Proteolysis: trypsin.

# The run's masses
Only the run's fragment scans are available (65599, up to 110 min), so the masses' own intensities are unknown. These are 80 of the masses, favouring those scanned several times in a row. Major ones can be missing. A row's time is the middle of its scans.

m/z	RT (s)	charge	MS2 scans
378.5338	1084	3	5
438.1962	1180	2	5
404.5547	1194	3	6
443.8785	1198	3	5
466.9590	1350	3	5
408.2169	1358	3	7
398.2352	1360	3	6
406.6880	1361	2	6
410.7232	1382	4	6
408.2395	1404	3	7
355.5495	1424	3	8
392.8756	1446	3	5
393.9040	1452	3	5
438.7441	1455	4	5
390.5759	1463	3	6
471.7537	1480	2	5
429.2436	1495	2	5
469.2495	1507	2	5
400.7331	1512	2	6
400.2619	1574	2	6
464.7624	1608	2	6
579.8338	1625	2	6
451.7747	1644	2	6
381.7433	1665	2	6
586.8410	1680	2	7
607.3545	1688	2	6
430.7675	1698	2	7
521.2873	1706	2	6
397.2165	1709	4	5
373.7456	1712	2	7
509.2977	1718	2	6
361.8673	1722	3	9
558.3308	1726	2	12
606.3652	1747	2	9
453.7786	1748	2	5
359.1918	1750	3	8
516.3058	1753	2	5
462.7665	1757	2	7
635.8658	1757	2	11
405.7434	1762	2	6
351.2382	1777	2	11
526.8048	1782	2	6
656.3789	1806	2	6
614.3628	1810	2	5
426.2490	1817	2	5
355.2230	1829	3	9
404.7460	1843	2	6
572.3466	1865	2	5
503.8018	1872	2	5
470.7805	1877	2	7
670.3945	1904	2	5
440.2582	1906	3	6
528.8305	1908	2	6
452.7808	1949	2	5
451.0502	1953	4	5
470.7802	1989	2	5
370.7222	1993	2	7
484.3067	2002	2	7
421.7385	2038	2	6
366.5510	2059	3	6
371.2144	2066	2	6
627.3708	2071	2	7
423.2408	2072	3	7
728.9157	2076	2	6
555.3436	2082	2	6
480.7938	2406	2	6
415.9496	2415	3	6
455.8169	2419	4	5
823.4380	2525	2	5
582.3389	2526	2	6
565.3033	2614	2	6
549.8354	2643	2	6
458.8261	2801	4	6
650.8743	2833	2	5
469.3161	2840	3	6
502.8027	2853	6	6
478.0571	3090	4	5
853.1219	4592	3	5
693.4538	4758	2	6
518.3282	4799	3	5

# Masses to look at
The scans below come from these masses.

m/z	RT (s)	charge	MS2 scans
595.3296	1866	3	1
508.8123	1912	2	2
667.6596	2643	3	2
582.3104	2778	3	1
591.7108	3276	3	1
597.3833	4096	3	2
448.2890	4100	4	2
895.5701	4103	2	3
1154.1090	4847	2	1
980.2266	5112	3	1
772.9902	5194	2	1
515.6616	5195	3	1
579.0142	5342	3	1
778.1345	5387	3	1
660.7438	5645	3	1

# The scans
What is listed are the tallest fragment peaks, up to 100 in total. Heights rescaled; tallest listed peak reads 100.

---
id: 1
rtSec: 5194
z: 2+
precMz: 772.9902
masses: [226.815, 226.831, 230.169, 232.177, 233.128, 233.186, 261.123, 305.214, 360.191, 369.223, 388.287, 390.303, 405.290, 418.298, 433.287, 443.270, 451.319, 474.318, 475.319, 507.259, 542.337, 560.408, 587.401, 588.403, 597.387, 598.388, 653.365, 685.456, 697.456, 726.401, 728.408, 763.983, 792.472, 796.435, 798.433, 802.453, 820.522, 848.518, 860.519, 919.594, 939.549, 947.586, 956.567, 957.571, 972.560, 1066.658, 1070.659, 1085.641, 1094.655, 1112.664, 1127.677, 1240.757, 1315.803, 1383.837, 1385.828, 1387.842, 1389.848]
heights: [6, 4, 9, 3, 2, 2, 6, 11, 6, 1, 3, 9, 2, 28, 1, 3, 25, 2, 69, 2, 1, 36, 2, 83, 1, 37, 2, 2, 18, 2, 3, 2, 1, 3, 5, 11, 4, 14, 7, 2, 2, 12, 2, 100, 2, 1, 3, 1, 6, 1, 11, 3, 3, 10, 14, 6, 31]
Putative IDs:
1. (+304.21)-LGIPYVFK(+304.21), probability 99%
Labelled peaks: 957.571 = y5, 588.403 = b3, 475.319 = b2, 598.388 = y2, 560.408 = a3, 418.298 = b1, 451.319 = y1, 697.456 = y3, 848.518 = b5, 947.586 = b6, 305.214 = tag ion, 1127.677 = y7, 390.303 = a1, 860.519 = y4, 261.123 = internal PY, 360.191 = internal PYV, 1094.655 = b7, 820.522 = a5, 1070.659 = y6, 233.128 = internal PY-28, 919.594 = a6, 763.983 = precursor-18^2, 685.456 = b4, 507.259 = internal PYVF, 1066.658 = a7

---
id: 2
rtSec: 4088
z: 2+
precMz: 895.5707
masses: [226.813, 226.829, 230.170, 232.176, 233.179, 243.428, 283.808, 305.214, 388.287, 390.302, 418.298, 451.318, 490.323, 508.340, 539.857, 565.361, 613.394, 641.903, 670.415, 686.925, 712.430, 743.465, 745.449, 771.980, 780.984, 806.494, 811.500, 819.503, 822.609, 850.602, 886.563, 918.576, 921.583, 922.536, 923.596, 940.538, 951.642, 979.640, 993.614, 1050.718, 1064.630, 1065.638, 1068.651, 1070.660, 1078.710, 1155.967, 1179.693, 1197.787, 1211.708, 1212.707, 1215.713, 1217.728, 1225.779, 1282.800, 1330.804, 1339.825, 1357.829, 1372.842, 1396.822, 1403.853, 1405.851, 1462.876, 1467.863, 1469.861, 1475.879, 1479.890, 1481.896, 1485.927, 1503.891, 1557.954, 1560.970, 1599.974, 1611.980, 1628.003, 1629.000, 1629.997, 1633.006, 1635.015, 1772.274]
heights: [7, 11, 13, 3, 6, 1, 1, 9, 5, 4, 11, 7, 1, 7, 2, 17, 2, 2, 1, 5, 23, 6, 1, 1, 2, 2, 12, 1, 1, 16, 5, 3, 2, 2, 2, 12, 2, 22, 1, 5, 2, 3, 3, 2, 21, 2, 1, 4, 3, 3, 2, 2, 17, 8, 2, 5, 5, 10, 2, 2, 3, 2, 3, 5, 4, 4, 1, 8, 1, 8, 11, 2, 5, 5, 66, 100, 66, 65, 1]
Putative IDs:
1. (+304.21)-LK(+304.21)EVFGGK(+304.21), probability 99%
Labelled peaks: 712.430 = y4, 979.640 = b3, 1078.710 = b4, 1225.779 = b5, 565.361 = y3, 850.602 = b2, 811.500 = y5, 940.538 = y6, 418.298 = b1, 1372.842 = y7, 305.214 = tag ion, 1282.800 = b6, 508.340 = y2, 451.318 = y1, 886.563 = precursor-18^2, 1339.825 = b7, 686.925 = y7^2, 1050.718 = a4, 390.302 = a1, 1197.787 = a5, 951.642 = a3, 922.536 = y6-18, 613.394 = b5^2, 539.857 = b4^2, 641.903 = b6^2, 822.609 = a2, 670.415 = b7^2

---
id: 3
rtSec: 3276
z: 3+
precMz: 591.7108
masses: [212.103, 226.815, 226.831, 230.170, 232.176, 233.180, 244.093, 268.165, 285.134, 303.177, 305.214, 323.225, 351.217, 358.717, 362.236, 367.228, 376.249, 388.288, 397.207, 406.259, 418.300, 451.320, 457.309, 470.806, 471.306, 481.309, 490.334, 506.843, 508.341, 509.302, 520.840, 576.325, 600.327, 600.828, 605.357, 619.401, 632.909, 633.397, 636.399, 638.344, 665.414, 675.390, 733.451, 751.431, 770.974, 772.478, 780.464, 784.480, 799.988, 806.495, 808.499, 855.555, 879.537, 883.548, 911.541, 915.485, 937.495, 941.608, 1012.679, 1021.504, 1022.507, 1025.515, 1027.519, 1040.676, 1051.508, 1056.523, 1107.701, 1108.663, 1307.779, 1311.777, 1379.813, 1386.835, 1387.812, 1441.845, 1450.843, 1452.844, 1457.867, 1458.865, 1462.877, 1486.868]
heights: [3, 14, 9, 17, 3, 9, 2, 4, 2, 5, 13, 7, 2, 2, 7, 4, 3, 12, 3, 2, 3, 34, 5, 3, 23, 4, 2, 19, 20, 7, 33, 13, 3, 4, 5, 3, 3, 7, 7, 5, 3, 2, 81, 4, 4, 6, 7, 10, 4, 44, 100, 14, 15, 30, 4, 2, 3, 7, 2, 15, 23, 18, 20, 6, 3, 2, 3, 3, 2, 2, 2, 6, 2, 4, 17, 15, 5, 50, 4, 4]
Putative IDs:
1. (+304.21)-GFK(+304.21)VPQGK(+304.21), probability 99%
Labelled peaks: 733.451 = y4, 451.320 = y1, 520.840 = b4^2, 471.306 = b3^2, 508.341 = y2, 305.214 = tag ion, 633.397 = b6^2, 509.302 = b2, 941.608 = b3, 362.236 = b1, 636.399 = y3, 1040.676 = b4, 481.309 = a2, 367.228 = y4^2, 632.909 = y6^2, 1012.679 = a4, 490.334 = y2-18, 358.717 = y4-17^2

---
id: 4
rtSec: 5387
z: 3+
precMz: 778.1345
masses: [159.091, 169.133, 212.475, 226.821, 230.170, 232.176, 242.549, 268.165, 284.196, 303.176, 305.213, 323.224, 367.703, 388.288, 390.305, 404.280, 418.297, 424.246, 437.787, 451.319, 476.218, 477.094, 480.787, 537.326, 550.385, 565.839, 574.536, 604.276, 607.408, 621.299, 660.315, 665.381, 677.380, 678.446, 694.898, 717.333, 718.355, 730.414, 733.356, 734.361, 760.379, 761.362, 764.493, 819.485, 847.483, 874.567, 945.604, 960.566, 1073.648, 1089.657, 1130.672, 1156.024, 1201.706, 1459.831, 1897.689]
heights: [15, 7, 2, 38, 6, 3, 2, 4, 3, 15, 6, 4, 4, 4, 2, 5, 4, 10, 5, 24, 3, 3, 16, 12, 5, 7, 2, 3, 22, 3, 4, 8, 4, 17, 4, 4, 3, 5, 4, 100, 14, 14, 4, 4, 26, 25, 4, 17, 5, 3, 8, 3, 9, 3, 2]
Putative IDs:
1. (+304.21)-VGTDGILLGAWAPVAGVK(+304.21), probability 99%
Labelled peaks: 847.483 = b6, 874.567 = y6, 451.319 = y1, 607.408 = y3, 678.446 = y4, 960.566 = b7, 159.091 = W immonium, 1201.706 = b10, 1130.672 = b9, 305.213 = tag ion, 1073.648 = b8, 404.280 = b1, 550.385 = y2, 437.787 = y6^2, 945.604 = y7, 677.380 = b4, 268.165 = internal APV, 819.485 = a6, 284.196 = internal GIL

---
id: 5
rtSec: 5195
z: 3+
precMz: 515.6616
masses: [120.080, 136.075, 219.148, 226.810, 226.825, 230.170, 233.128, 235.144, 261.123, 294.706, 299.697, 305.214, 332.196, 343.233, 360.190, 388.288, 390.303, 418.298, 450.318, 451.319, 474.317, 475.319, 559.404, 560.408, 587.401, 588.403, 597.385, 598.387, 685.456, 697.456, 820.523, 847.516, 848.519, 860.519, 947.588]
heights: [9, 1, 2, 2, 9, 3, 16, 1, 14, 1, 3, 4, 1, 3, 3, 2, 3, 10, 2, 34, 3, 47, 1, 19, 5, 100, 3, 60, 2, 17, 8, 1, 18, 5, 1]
Same neutral mass as scan 1, at another charge and at about the same time. Recurring here: that scan's b3, b4, b5, b6, y1, y2, y3 and y4.
Putative IDs:
1. (+304.21)-LGIPYVFK(+304.21), probability 99%
Labelled peaks: 588.403 = b3, 598.387 = y2, 475.319 = b2, 451.319 = y1, 560.408 = a3, 848.519 = b5, 697.456 = y3, 233.128 = internal PY-28, 261.123 = internal PY, 418.298 = b1, 120.080 = F immonium, 820.523 = a5, 860.519 = y4, 305.214 = tag ion, 360.190 = internal PYV, 299.697 = y2^2, 390.303 = a1, 685.456 = b4, 136.075 = Y immonium, 947.588 = b6

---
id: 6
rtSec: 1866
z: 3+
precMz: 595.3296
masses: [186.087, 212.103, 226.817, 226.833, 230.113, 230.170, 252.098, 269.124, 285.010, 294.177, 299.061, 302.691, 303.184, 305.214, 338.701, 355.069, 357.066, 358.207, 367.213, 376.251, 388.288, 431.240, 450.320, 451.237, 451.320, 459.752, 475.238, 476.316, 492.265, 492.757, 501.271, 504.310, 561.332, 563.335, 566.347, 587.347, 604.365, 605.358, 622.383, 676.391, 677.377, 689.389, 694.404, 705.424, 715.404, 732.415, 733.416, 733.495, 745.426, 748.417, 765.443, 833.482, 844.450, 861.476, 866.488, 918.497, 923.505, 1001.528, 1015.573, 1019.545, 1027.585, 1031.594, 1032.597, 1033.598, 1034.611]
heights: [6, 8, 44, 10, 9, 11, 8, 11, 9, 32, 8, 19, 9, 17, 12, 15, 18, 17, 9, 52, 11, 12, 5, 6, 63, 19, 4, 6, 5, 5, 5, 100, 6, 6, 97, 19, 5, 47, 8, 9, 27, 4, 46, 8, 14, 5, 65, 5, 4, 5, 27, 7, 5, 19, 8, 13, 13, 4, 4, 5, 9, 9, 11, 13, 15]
Putative IDs:
1. (+304.21)-AQTQQGTAQDK(+304.21), probability 99%
Labelled peaks: 504.310 = b2, 566.347 = y2, 733.416 = b4, 451.320 = y1, 376.251 = b1, 605.358 = b3, 694.404 = y3, 765.443 = y4, 677.377 = y3-17, 861.476 = b5, 587.347 = b3-18, 305.214 = tag ion, 715.404 = b4-18, 923.505 = y6, 918.497 = b6, 338.701 = y3-18^2, 230.113 = internal QT, 676.391 = y3-18, 212.103 = internal QT-18, 866.488 = y5, 705.424 = a4, 833.482 = a5, 186.087 = internal QG, 476.316 = a2, 844.450 = b5-17, 748.417 = y4-17, 1019.545 = b7, 1001.528 = b7-18

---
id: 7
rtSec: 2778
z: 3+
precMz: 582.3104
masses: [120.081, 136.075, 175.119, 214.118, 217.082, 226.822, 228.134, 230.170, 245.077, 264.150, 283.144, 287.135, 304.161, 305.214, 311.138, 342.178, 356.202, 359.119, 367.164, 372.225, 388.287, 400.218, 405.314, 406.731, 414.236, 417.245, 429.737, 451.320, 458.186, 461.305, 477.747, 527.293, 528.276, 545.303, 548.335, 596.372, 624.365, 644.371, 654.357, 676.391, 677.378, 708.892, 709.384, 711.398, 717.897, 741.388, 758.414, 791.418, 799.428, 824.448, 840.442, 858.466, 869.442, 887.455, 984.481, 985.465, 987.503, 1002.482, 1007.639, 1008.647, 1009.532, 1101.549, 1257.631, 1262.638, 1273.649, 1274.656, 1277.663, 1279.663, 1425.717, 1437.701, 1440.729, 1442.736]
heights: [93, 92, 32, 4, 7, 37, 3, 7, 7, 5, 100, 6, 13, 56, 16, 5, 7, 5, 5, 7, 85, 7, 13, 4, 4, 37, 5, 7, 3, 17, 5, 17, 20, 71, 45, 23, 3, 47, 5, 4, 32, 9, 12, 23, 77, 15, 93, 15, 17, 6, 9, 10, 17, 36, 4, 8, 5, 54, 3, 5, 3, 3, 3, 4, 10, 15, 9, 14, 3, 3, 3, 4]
Putative IDs:
1. FYK(+304.21)DENVQLER, probability 99%
Labelled peaks: 283.144 = a2, 120.081 = F immonium, 758.414 = y6, 136.075 = Y immonium, 717.897 = y9^2, 545.303 = y4, 305.214 = tag ion, 1002.482 = y8, 644.371 = y5, 548.335 = internal K(+304.21)D, 417.245 = y3, 887.455 = y7, 175.119 = y1, 677.378 = internal K(+304.21)DE, 711.398 = internal YK(+304.21)D, 596.372 = internal YK(+304.21), 528.276 = y4-17, 869.442 = y7-18, 799.428 = y10^2, 527.293 = y4-18, 311.138 = b2, 791.418 = internal K(+304.21)DEN, 741.388 = y6-17, 304.161 = y2, 709.384 = y9-17^2, 858.466 = b4, 840.442 = internal YK(+304.21)DE, 708.892 = y9-18^2, 985.465 = y8-17, 400.218 = y3-17, 245.077 = internal DE, 372.225 = b3^2, 217.082 = internal DE-28, 287.135 = y2-17, 264.150 = y4-18^2, 359.119 = internal DEN, 987.503 = b5, 342.178 = internal NVQ, 429.737 = b4^2, 214.118 = internal NV, 984.481 = y8-18, 228.134 = internal VQ, 458.186 = internal DENV, 1101.549 = b6

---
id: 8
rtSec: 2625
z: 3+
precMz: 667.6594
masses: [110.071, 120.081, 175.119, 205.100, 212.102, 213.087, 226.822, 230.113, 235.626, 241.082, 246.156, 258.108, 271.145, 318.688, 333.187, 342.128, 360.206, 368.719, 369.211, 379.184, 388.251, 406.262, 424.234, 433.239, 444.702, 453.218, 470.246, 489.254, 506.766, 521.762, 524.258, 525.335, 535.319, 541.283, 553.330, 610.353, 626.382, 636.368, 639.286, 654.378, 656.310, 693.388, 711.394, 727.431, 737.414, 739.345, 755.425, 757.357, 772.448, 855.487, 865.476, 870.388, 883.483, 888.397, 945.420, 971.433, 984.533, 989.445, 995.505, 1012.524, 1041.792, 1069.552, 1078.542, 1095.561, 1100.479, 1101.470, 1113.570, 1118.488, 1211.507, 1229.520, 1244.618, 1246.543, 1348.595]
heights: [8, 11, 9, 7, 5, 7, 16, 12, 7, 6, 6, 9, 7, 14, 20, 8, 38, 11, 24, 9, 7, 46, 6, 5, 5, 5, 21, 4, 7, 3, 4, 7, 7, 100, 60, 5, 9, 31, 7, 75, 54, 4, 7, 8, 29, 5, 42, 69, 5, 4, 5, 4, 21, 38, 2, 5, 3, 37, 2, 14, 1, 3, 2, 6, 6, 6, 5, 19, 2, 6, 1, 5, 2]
Putative IDs:
1. (+304.21)-TFTTQETMTN(+0.98)AHSAR, probability 99%
Labelled peaks: 541.283 = y5, 654.378 = b3, 757.357 = y7, 553.330 = b2, 656.310 = y6, 406.262 = b1, 755.425 = b4, 888.397 = y8, 989.445 = y9, 636.368 = b3-18, 737.414 = b4-18, 470.246 = y4, 883.483 = b5, 333.187 = y3, 1118.488 = y10, 1012.524 = b6, 230.113 = internal TQ, 120.081 = F immonium, 379.184 = y7^2, 626.382 = a3, 258.108 = internal QE, 175.119 = y1, 727.431 = a4, 110.071 = H immonium, 271.145 = y5^2, 235.626 = y4^2, 525.335 = a2, 639.286 = y6-17, 535.319 = b2-18, 1095.561 = b7-18, 246.156 = y2, 1101.470 = y10-17, 1100.479 = y10-18, 1229.520 = y11-17, 1113.570 = b7, 971.433 = y9-18, 212.102 = internal TQ-18, 739.345 = y7-18, 444.702 = y8^2, 1246.543 = y11, 865.476 = b5-18, 453.218 = y4-17, 855.487 = a5, 524.258 = y5-17, 870.388 = y8-18, 984.533 = a6, 995.505 = b6-17, 1244.618 = b8

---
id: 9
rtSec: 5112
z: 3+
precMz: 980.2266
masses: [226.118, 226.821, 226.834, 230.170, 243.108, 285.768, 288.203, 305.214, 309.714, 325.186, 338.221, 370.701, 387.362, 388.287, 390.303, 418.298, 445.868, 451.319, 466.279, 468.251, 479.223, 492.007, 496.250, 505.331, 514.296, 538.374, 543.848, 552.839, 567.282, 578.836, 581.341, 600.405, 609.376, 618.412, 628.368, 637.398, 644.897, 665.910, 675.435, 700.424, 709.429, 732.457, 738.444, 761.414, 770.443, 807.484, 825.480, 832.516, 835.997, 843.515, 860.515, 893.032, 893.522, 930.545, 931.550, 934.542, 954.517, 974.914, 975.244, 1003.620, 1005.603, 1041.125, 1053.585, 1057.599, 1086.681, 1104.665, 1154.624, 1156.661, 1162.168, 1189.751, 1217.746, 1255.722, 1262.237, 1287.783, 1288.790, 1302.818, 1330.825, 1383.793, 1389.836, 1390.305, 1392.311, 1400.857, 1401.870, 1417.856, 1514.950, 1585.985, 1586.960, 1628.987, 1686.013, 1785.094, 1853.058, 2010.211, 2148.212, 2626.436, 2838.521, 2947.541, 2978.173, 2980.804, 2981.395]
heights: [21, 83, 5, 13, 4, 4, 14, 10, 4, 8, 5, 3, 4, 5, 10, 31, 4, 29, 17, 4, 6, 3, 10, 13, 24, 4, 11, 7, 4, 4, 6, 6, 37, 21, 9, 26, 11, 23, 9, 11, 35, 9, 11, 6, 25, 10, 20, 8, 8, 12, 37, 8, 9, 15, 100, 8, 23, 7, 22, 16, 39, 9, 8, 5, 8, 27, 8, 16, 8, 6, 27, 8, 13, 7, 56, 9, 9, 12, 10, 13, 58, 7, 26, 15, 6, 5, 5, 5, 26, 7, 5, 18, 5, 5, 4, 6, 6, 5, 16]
Putative IDs:
1. (+304.21)-RVVVTGLGMLSPVGNTVESTWK(+304.21), probability 99%
Labelled peaks: 609.376 = b9^2, 709.429 = b11^2, 451.319 = y1, 1217.746 = b9, 637.398 = y2, 665.910 = b10^2, 954.517 = y5, 825.480 = y4, 1417.856 = b11, 543.848 = b8^2, 738.444 = y3, 700.424 = b11-18^2, 807.484 = b13^2, 305.214 = tag ion, 1330.825 = b10, 1302.818 = a10, 1086.681 = b8, 934.542 = b16-18^2, 835.997 = b14^2, 893.032 = b15^2, 1154.624 = y7, 1053.585 = y6, 761.414 = y11^2, 1057.599 = b18^2
Likely interfering peptide: (+304.21)-ISIGGQAPQVGNLIALTGK(+304.21)PELR, 3+, precursor 980.92. Ions: 288.203 = y2, 505.331 = b2, 514.296 = y4, 618.412 = b3, 675.435 = b4, 732.457 = b5, 860.515 = b6, 931.550 = b7, 1003.620 = y6, 1104.665 = y7, 1156.661 = b9, 1255.722 = b10, 1288.790 = y9, 1401.870 = y10, 1514.950 = y11, 1628.987 = y12, 1686.013 = y13, 1785.094 = y14

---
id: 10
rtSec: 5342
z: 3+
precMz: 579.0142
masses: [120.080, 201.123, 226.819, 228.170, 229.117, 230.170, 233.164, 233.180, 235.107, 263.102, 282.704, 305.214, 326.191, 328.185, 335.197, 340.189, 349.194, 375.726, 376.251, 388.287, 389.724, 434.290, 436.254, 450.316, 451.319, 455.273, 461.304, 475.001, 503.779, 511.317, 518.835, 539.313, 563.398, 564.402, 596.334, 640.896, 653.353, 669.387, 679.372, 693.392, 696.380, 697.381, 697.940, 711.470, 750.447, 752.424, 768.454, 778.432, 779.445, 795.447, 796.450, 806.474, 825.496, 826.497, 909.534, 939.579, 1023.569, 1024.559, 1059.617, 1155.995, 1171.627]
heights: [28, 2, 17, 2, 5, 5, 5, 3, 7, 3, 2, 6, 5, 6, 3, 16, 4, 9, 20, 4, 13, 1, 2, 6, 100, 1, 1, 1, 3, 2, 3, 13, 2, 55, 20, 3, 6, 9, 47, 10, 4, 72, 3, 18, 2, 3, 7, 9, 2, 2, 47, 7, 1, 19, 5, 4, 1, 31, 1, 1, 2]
Putative IDs:
1. (+304.21)-AYGTVLDFLK(+304.21), probability 99%
Labelled peaks: 451.319 = y1, 697.381 = b4, 564.402 = y2, 679.372 = b4-18, 796.450 = b5, 1024.559 = b7, 120.080 = F immonium, 596.334 = b3, 376.251 = b1, 826.497 = y4, 711.470 = y3, 539.313 = b2, 669.387 = a4, 768.454 = a5, 235.107 = internal DF-28, 328.185 = internal VLD, 305.214 = tag ion, 909.534 = b6, 229.117 = internal LD, 939.579 = y5, 263.102 = internal DF, 511.317 = a2, 201.123 = internal TV, 282.704 = y2^2, 1171.627 = b8, 434.290 = y1-17

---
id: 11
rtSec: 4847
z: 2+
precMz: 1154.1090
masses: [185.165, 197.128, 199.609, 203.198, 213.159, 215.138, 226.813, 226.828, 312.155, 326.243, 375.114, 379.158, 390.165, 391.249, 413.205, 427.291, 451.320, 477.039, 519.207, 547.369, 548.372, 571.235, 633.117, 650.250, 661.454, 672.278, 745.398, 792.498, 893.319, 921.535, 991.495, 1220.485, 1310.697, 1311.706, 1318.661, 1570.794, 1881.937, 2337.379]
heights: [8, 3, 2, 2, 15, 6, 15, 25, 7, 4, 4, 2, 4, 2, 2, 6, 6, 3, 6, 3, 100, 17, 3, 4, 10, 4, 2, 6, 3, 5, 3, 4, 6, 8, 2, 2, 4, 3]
Putative IDs:
1. LVITPVDGSDPYEEMIPK(+304.21), probability 99%
Labelled peaks: 548.372 = y2, 571.235 = internal PVDGSD, 213.159 = b2, 661.454 = y3, 185.165 = a2, 1311.706 = y8 iso1, 312.155 = internal PVD, 1310.697 = y8, 215.138 = internal IT, 519.207 = internal PYEE, 427.291 = b4, 792.498 = y4, 451.320 = y1, 921.535 = y5, 390.165 = internal PYE, 326.243 = b3, 650.250 = internal PYEEM, 375.114 = internal DGSD, 991.495 = y15^2, 197.128 = internal PV, 413.205 = internal TPVD

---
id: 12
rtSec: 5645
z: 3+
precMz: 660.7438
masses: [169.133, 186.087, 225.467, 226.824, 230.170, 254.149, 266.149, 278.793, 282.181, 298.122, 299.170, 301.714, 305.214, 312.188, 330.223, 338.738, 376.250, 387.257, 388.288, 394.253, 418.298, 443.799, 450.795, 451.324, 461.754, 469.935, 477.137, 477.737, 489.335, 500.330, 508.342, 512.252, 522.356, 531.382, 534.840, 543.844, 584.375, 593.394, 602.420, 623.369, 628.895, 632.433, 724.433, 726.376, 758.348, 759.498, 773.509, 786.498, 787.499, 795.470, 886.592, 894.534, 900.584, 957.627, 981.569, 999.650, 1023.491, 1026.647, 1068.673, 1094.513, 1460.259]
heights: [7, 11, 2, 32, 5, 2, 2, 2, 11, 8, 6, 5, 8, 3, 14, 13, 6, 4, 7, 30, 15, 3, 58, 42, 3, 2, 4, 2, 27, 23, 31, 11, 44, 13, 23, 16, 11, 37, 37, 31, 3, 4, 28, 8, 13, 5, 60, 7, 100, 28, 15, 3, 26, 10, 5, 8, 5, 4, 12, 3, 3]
Putative IDs:
1. (+304.21)-AILGQLVSVAMAAK(+304.21), probability 99%
Labelled peaks: 787.499 = b5, 522.356 = y2, 451.324 = y1, 593.394 = y3, 602.420 = b3, 724.433 = y4, 795.470 = y5, 489.335 = b2, 900.584 = b6, 1068.673 = b8-18, 186.087 = internal GQ, 305.214 = tag ion, 999.650 = b7, 299.170 = internal LGQ, 376.250 = b1, 981.569 = y7, 894.534 = y6

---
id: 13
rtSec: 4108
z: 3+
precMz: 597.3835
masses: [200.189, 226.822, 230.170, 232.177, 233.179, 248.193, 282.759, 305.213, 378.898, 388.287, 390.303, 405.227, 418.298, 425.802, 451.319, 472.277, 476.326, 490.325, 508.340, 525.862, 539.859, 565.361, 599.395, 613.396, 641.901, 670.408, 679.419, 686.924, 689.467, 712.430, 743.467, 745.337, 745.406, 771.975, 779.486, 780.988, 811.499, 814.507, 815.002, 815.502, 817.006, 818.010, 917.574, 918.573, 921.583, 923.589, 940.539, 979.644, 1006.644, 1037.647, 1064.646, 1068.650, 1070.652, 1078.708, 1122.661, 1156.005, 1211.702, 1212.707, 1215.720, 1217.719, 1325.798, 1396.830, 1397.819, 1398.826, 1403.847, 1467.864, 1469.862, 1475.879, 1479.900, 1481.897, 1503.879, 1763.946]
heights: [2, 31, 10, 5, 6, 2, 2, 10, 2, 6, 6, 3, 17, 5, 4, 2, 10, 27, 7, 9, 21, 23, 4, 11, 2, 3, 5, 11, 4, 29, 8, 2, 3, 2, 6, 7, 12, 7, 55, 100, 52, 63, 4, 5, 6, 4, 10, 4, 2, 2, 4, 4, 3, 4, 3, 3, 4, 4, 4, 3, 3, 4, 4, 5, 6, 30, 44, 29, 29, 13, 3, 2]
Same neutral mass as scan 2, at another charge and at about the same time. The peaks in common include that scan's b7^2, y1, y2, y3, y4, y5, y6 and y7^2.
Putative IDs:
1. (+304.21)-LK(+304.21)EVFGGK(+304.21), probability 99%
Labelled peaks: 712.430 = y4, 490.325 = b3^2, 565.361 = y3, 539.859 = b4^2, 418.298 = b1, 811.499 = y5, 686.924 = y7^2, 613.396 = b5^2, 940.539 = y6, 305.213 = tag ion, 508.340 = y2, 390.303 = a1, 425.802 = b2^2, 451.319 = y1, 1078.708 = b4, 979.644 = b3, 670.408 = b7^2, 641.901 = b6^2

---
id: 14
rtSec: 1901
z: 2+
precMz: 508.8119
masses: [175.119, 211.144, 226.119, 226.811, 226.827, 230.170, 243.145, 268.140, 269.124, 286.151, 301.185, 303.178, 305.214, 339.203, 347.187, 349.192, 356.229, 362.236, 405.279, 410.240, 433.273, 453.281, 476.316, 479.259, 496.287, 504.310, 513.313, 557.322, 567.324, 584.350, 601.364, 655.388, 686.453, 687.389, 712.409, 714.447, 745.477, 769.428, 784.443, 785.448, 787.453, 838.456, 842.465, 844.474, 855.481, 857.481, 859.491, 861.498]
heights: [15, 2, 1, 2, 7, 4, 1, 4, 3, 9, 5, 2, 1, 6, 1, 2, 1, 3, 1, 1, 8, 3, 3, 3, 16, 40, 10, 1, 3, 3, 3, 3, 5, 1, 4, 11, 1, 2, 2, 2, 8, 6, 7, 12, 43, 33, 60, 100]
Putative IDs:
1. (+304.21)-GAAPIQR, probability 99%
Labelled peaks: 504.310 = b3, 496.287 = y4-17, 175.119 = y1, 714.447 = b5, 513.313 = y4, 286.151 = y2-17, 433.273 = b2, 339.203 = internal PIQ, 686.453 = a5, 601.364 = b4, 476.316 = a3, 584.350 = y5, 362.236 = b1, 655.388 = y6, 567.324 = y5-17, 303.178 = y2, 405.279 = a2, 305.214 = tag ion, 410.240 = internal APIQ

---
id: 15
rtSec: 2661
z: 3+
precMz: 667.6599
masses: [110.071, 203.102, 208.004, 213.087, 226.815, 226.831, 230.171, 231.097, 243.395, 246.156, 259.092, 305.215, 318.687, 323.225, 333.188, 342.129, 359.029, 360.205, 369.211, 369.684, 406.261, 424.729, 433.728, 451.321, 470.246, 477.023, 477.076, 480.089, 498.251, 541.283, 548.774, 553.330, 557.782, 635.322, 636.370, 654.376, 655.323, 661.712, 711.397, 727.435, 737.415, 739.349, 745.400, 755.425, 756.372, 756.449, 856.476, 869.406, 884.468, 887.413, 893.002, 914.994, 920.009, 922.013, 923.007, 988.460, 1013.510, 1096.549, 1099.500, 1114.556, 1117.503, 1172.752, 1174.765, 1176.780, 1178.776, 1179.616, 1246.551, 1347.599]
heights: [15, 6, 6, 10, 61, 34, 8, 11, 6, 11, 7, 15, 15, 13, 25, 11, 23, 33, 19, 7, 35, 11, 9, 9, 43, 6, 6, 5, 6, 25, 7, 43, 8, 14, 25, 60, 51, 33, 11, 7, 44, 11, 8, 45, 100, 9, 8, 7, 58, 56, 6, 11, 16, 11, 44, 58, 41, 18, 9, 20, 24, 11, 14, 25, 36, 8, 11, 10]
Same precursor as scan 8. A modification may sit on another residue here, which would move the fragments between the two sites. Shared peaks include scan 8's b2, b3, b4, y2, y3, y4, y5 and y11.
Putative IDs:
1. (+304.21)-TFTTQ(+0.98)ETMTNAHSAR, probability 99%
Labelled peaks: 756.372 = y7, 654.376 = b3, 884.468 = b5, 988.460 = y9, 887.413 = y8, 655.323 = y6, 755.425 = b4, 737.415 = b4-18, 470.246 = y4, 553.330 = b2, 1013.510 = b6, 406.261 = b1, 541.283 = y5, 636.370 = b3-18, 333.188 = y3, 1117.503 = y10, 1114.556 = b7, 1096.549 = b7-18, 110.071 = H immonium, 305.215 = tag ion, 231.097 = internal TQ(+0.98), 246.156 = y2, 1246.551 = y11, 739.349 = y7-17, 1347.599 = y12, 213.087 = internal TQ(+0.98)-18, 1099.500 = y10-18, 856.476 = a5, 869.406 = y8-18, 727.435 = a4, 259.092 = internal Q(+0.98)E, 369.684 = y7-18^2, 203.102 = internal TT

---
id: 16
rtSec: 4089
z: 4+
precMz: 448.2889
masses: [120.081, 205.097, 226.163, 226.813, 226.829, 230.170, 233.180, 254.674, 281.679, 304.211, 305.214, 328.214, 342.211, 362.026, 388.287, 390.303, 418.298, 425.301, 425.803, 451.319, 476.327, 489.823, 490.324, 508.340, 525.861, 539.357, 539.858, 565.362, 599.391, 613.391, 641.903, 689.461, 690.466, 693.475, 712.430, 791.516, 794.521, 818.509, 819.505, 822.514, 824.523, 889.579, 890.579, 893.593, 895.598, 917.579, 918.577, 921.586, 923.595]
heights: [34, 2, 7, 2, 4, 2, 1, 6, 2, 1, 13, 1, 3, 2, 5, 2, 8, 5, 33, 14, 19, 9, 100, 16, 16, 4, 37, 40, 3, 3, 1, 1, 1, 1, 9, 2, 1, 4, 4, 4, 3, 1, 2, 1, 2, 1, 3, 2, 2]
Same neutral mass as scan 2, in a different charge state and at about the same time. The peaks in common include scan 2's b1, b4^2, b5^2, b6^2, y1, y2, y3 and y4.
Putative IDs:
1. (+304.21)-LK(+304.21)EVFGGK(+304.21), probability 99%
Labelled peaks: 490.324 = b3^2, 565.362 = y3, 539.858 = b4^2, 120.081 = F immonium, 425.803 = b2^2, 508.340 = y2, 451.319 = y1, 305.214 = tag ion, 712.430 = y4, 418.298 = b1, 226.163 = y1^2, 254.674 = y2^2, 613.391 = b5^2, 205.097 = internal FG, 390.303 = a1, 641.903 = b6^2

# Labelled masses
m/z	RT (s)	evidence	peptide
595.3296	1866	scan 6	(+304.21)-AQTQQGTAQDK(+304.21)
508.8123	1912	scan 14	(+304.21)-GAAPIQR
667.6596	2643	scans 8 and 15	(+304.21)-TFTTQ(+0.98)ETMTNAHSAR
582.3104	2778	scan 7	FYK(+304.21)DENVQLER
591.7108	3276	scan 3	(+304.21)-GFK(+304.21)VPQGK(+304.21)
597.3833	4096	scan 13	(+304.21)-LK(+304.21)EVFGGK(+304.21)
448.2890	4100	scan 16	(+304.21)-LK(+304.21)EVFGGK(+304.21)
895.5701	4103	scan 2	(+304.21)-LK(+304.21)EVFGGK(+304.21)
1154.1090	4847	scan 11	LVITPVDGSDPYEEMIPK(+304.21)
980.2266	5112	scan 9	(+304.21)-RVVVTGLGMLSPVGNTVESTWK(+304.21)
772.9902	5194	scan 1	(+304.21)-LGIPYVFK(+304.21)
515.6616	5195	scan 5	(+304.21)-LGIPYVFK(+304.21)
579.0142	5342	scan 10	(+304.21)-AYGTVLDFLK(+304.21)
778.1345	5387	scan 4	(+304.21)-VGTDGILLGAWAPVAGVK(+304.21)
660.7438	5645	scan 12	(+304.21)-AILGQLVSVAMAAK(+304.21)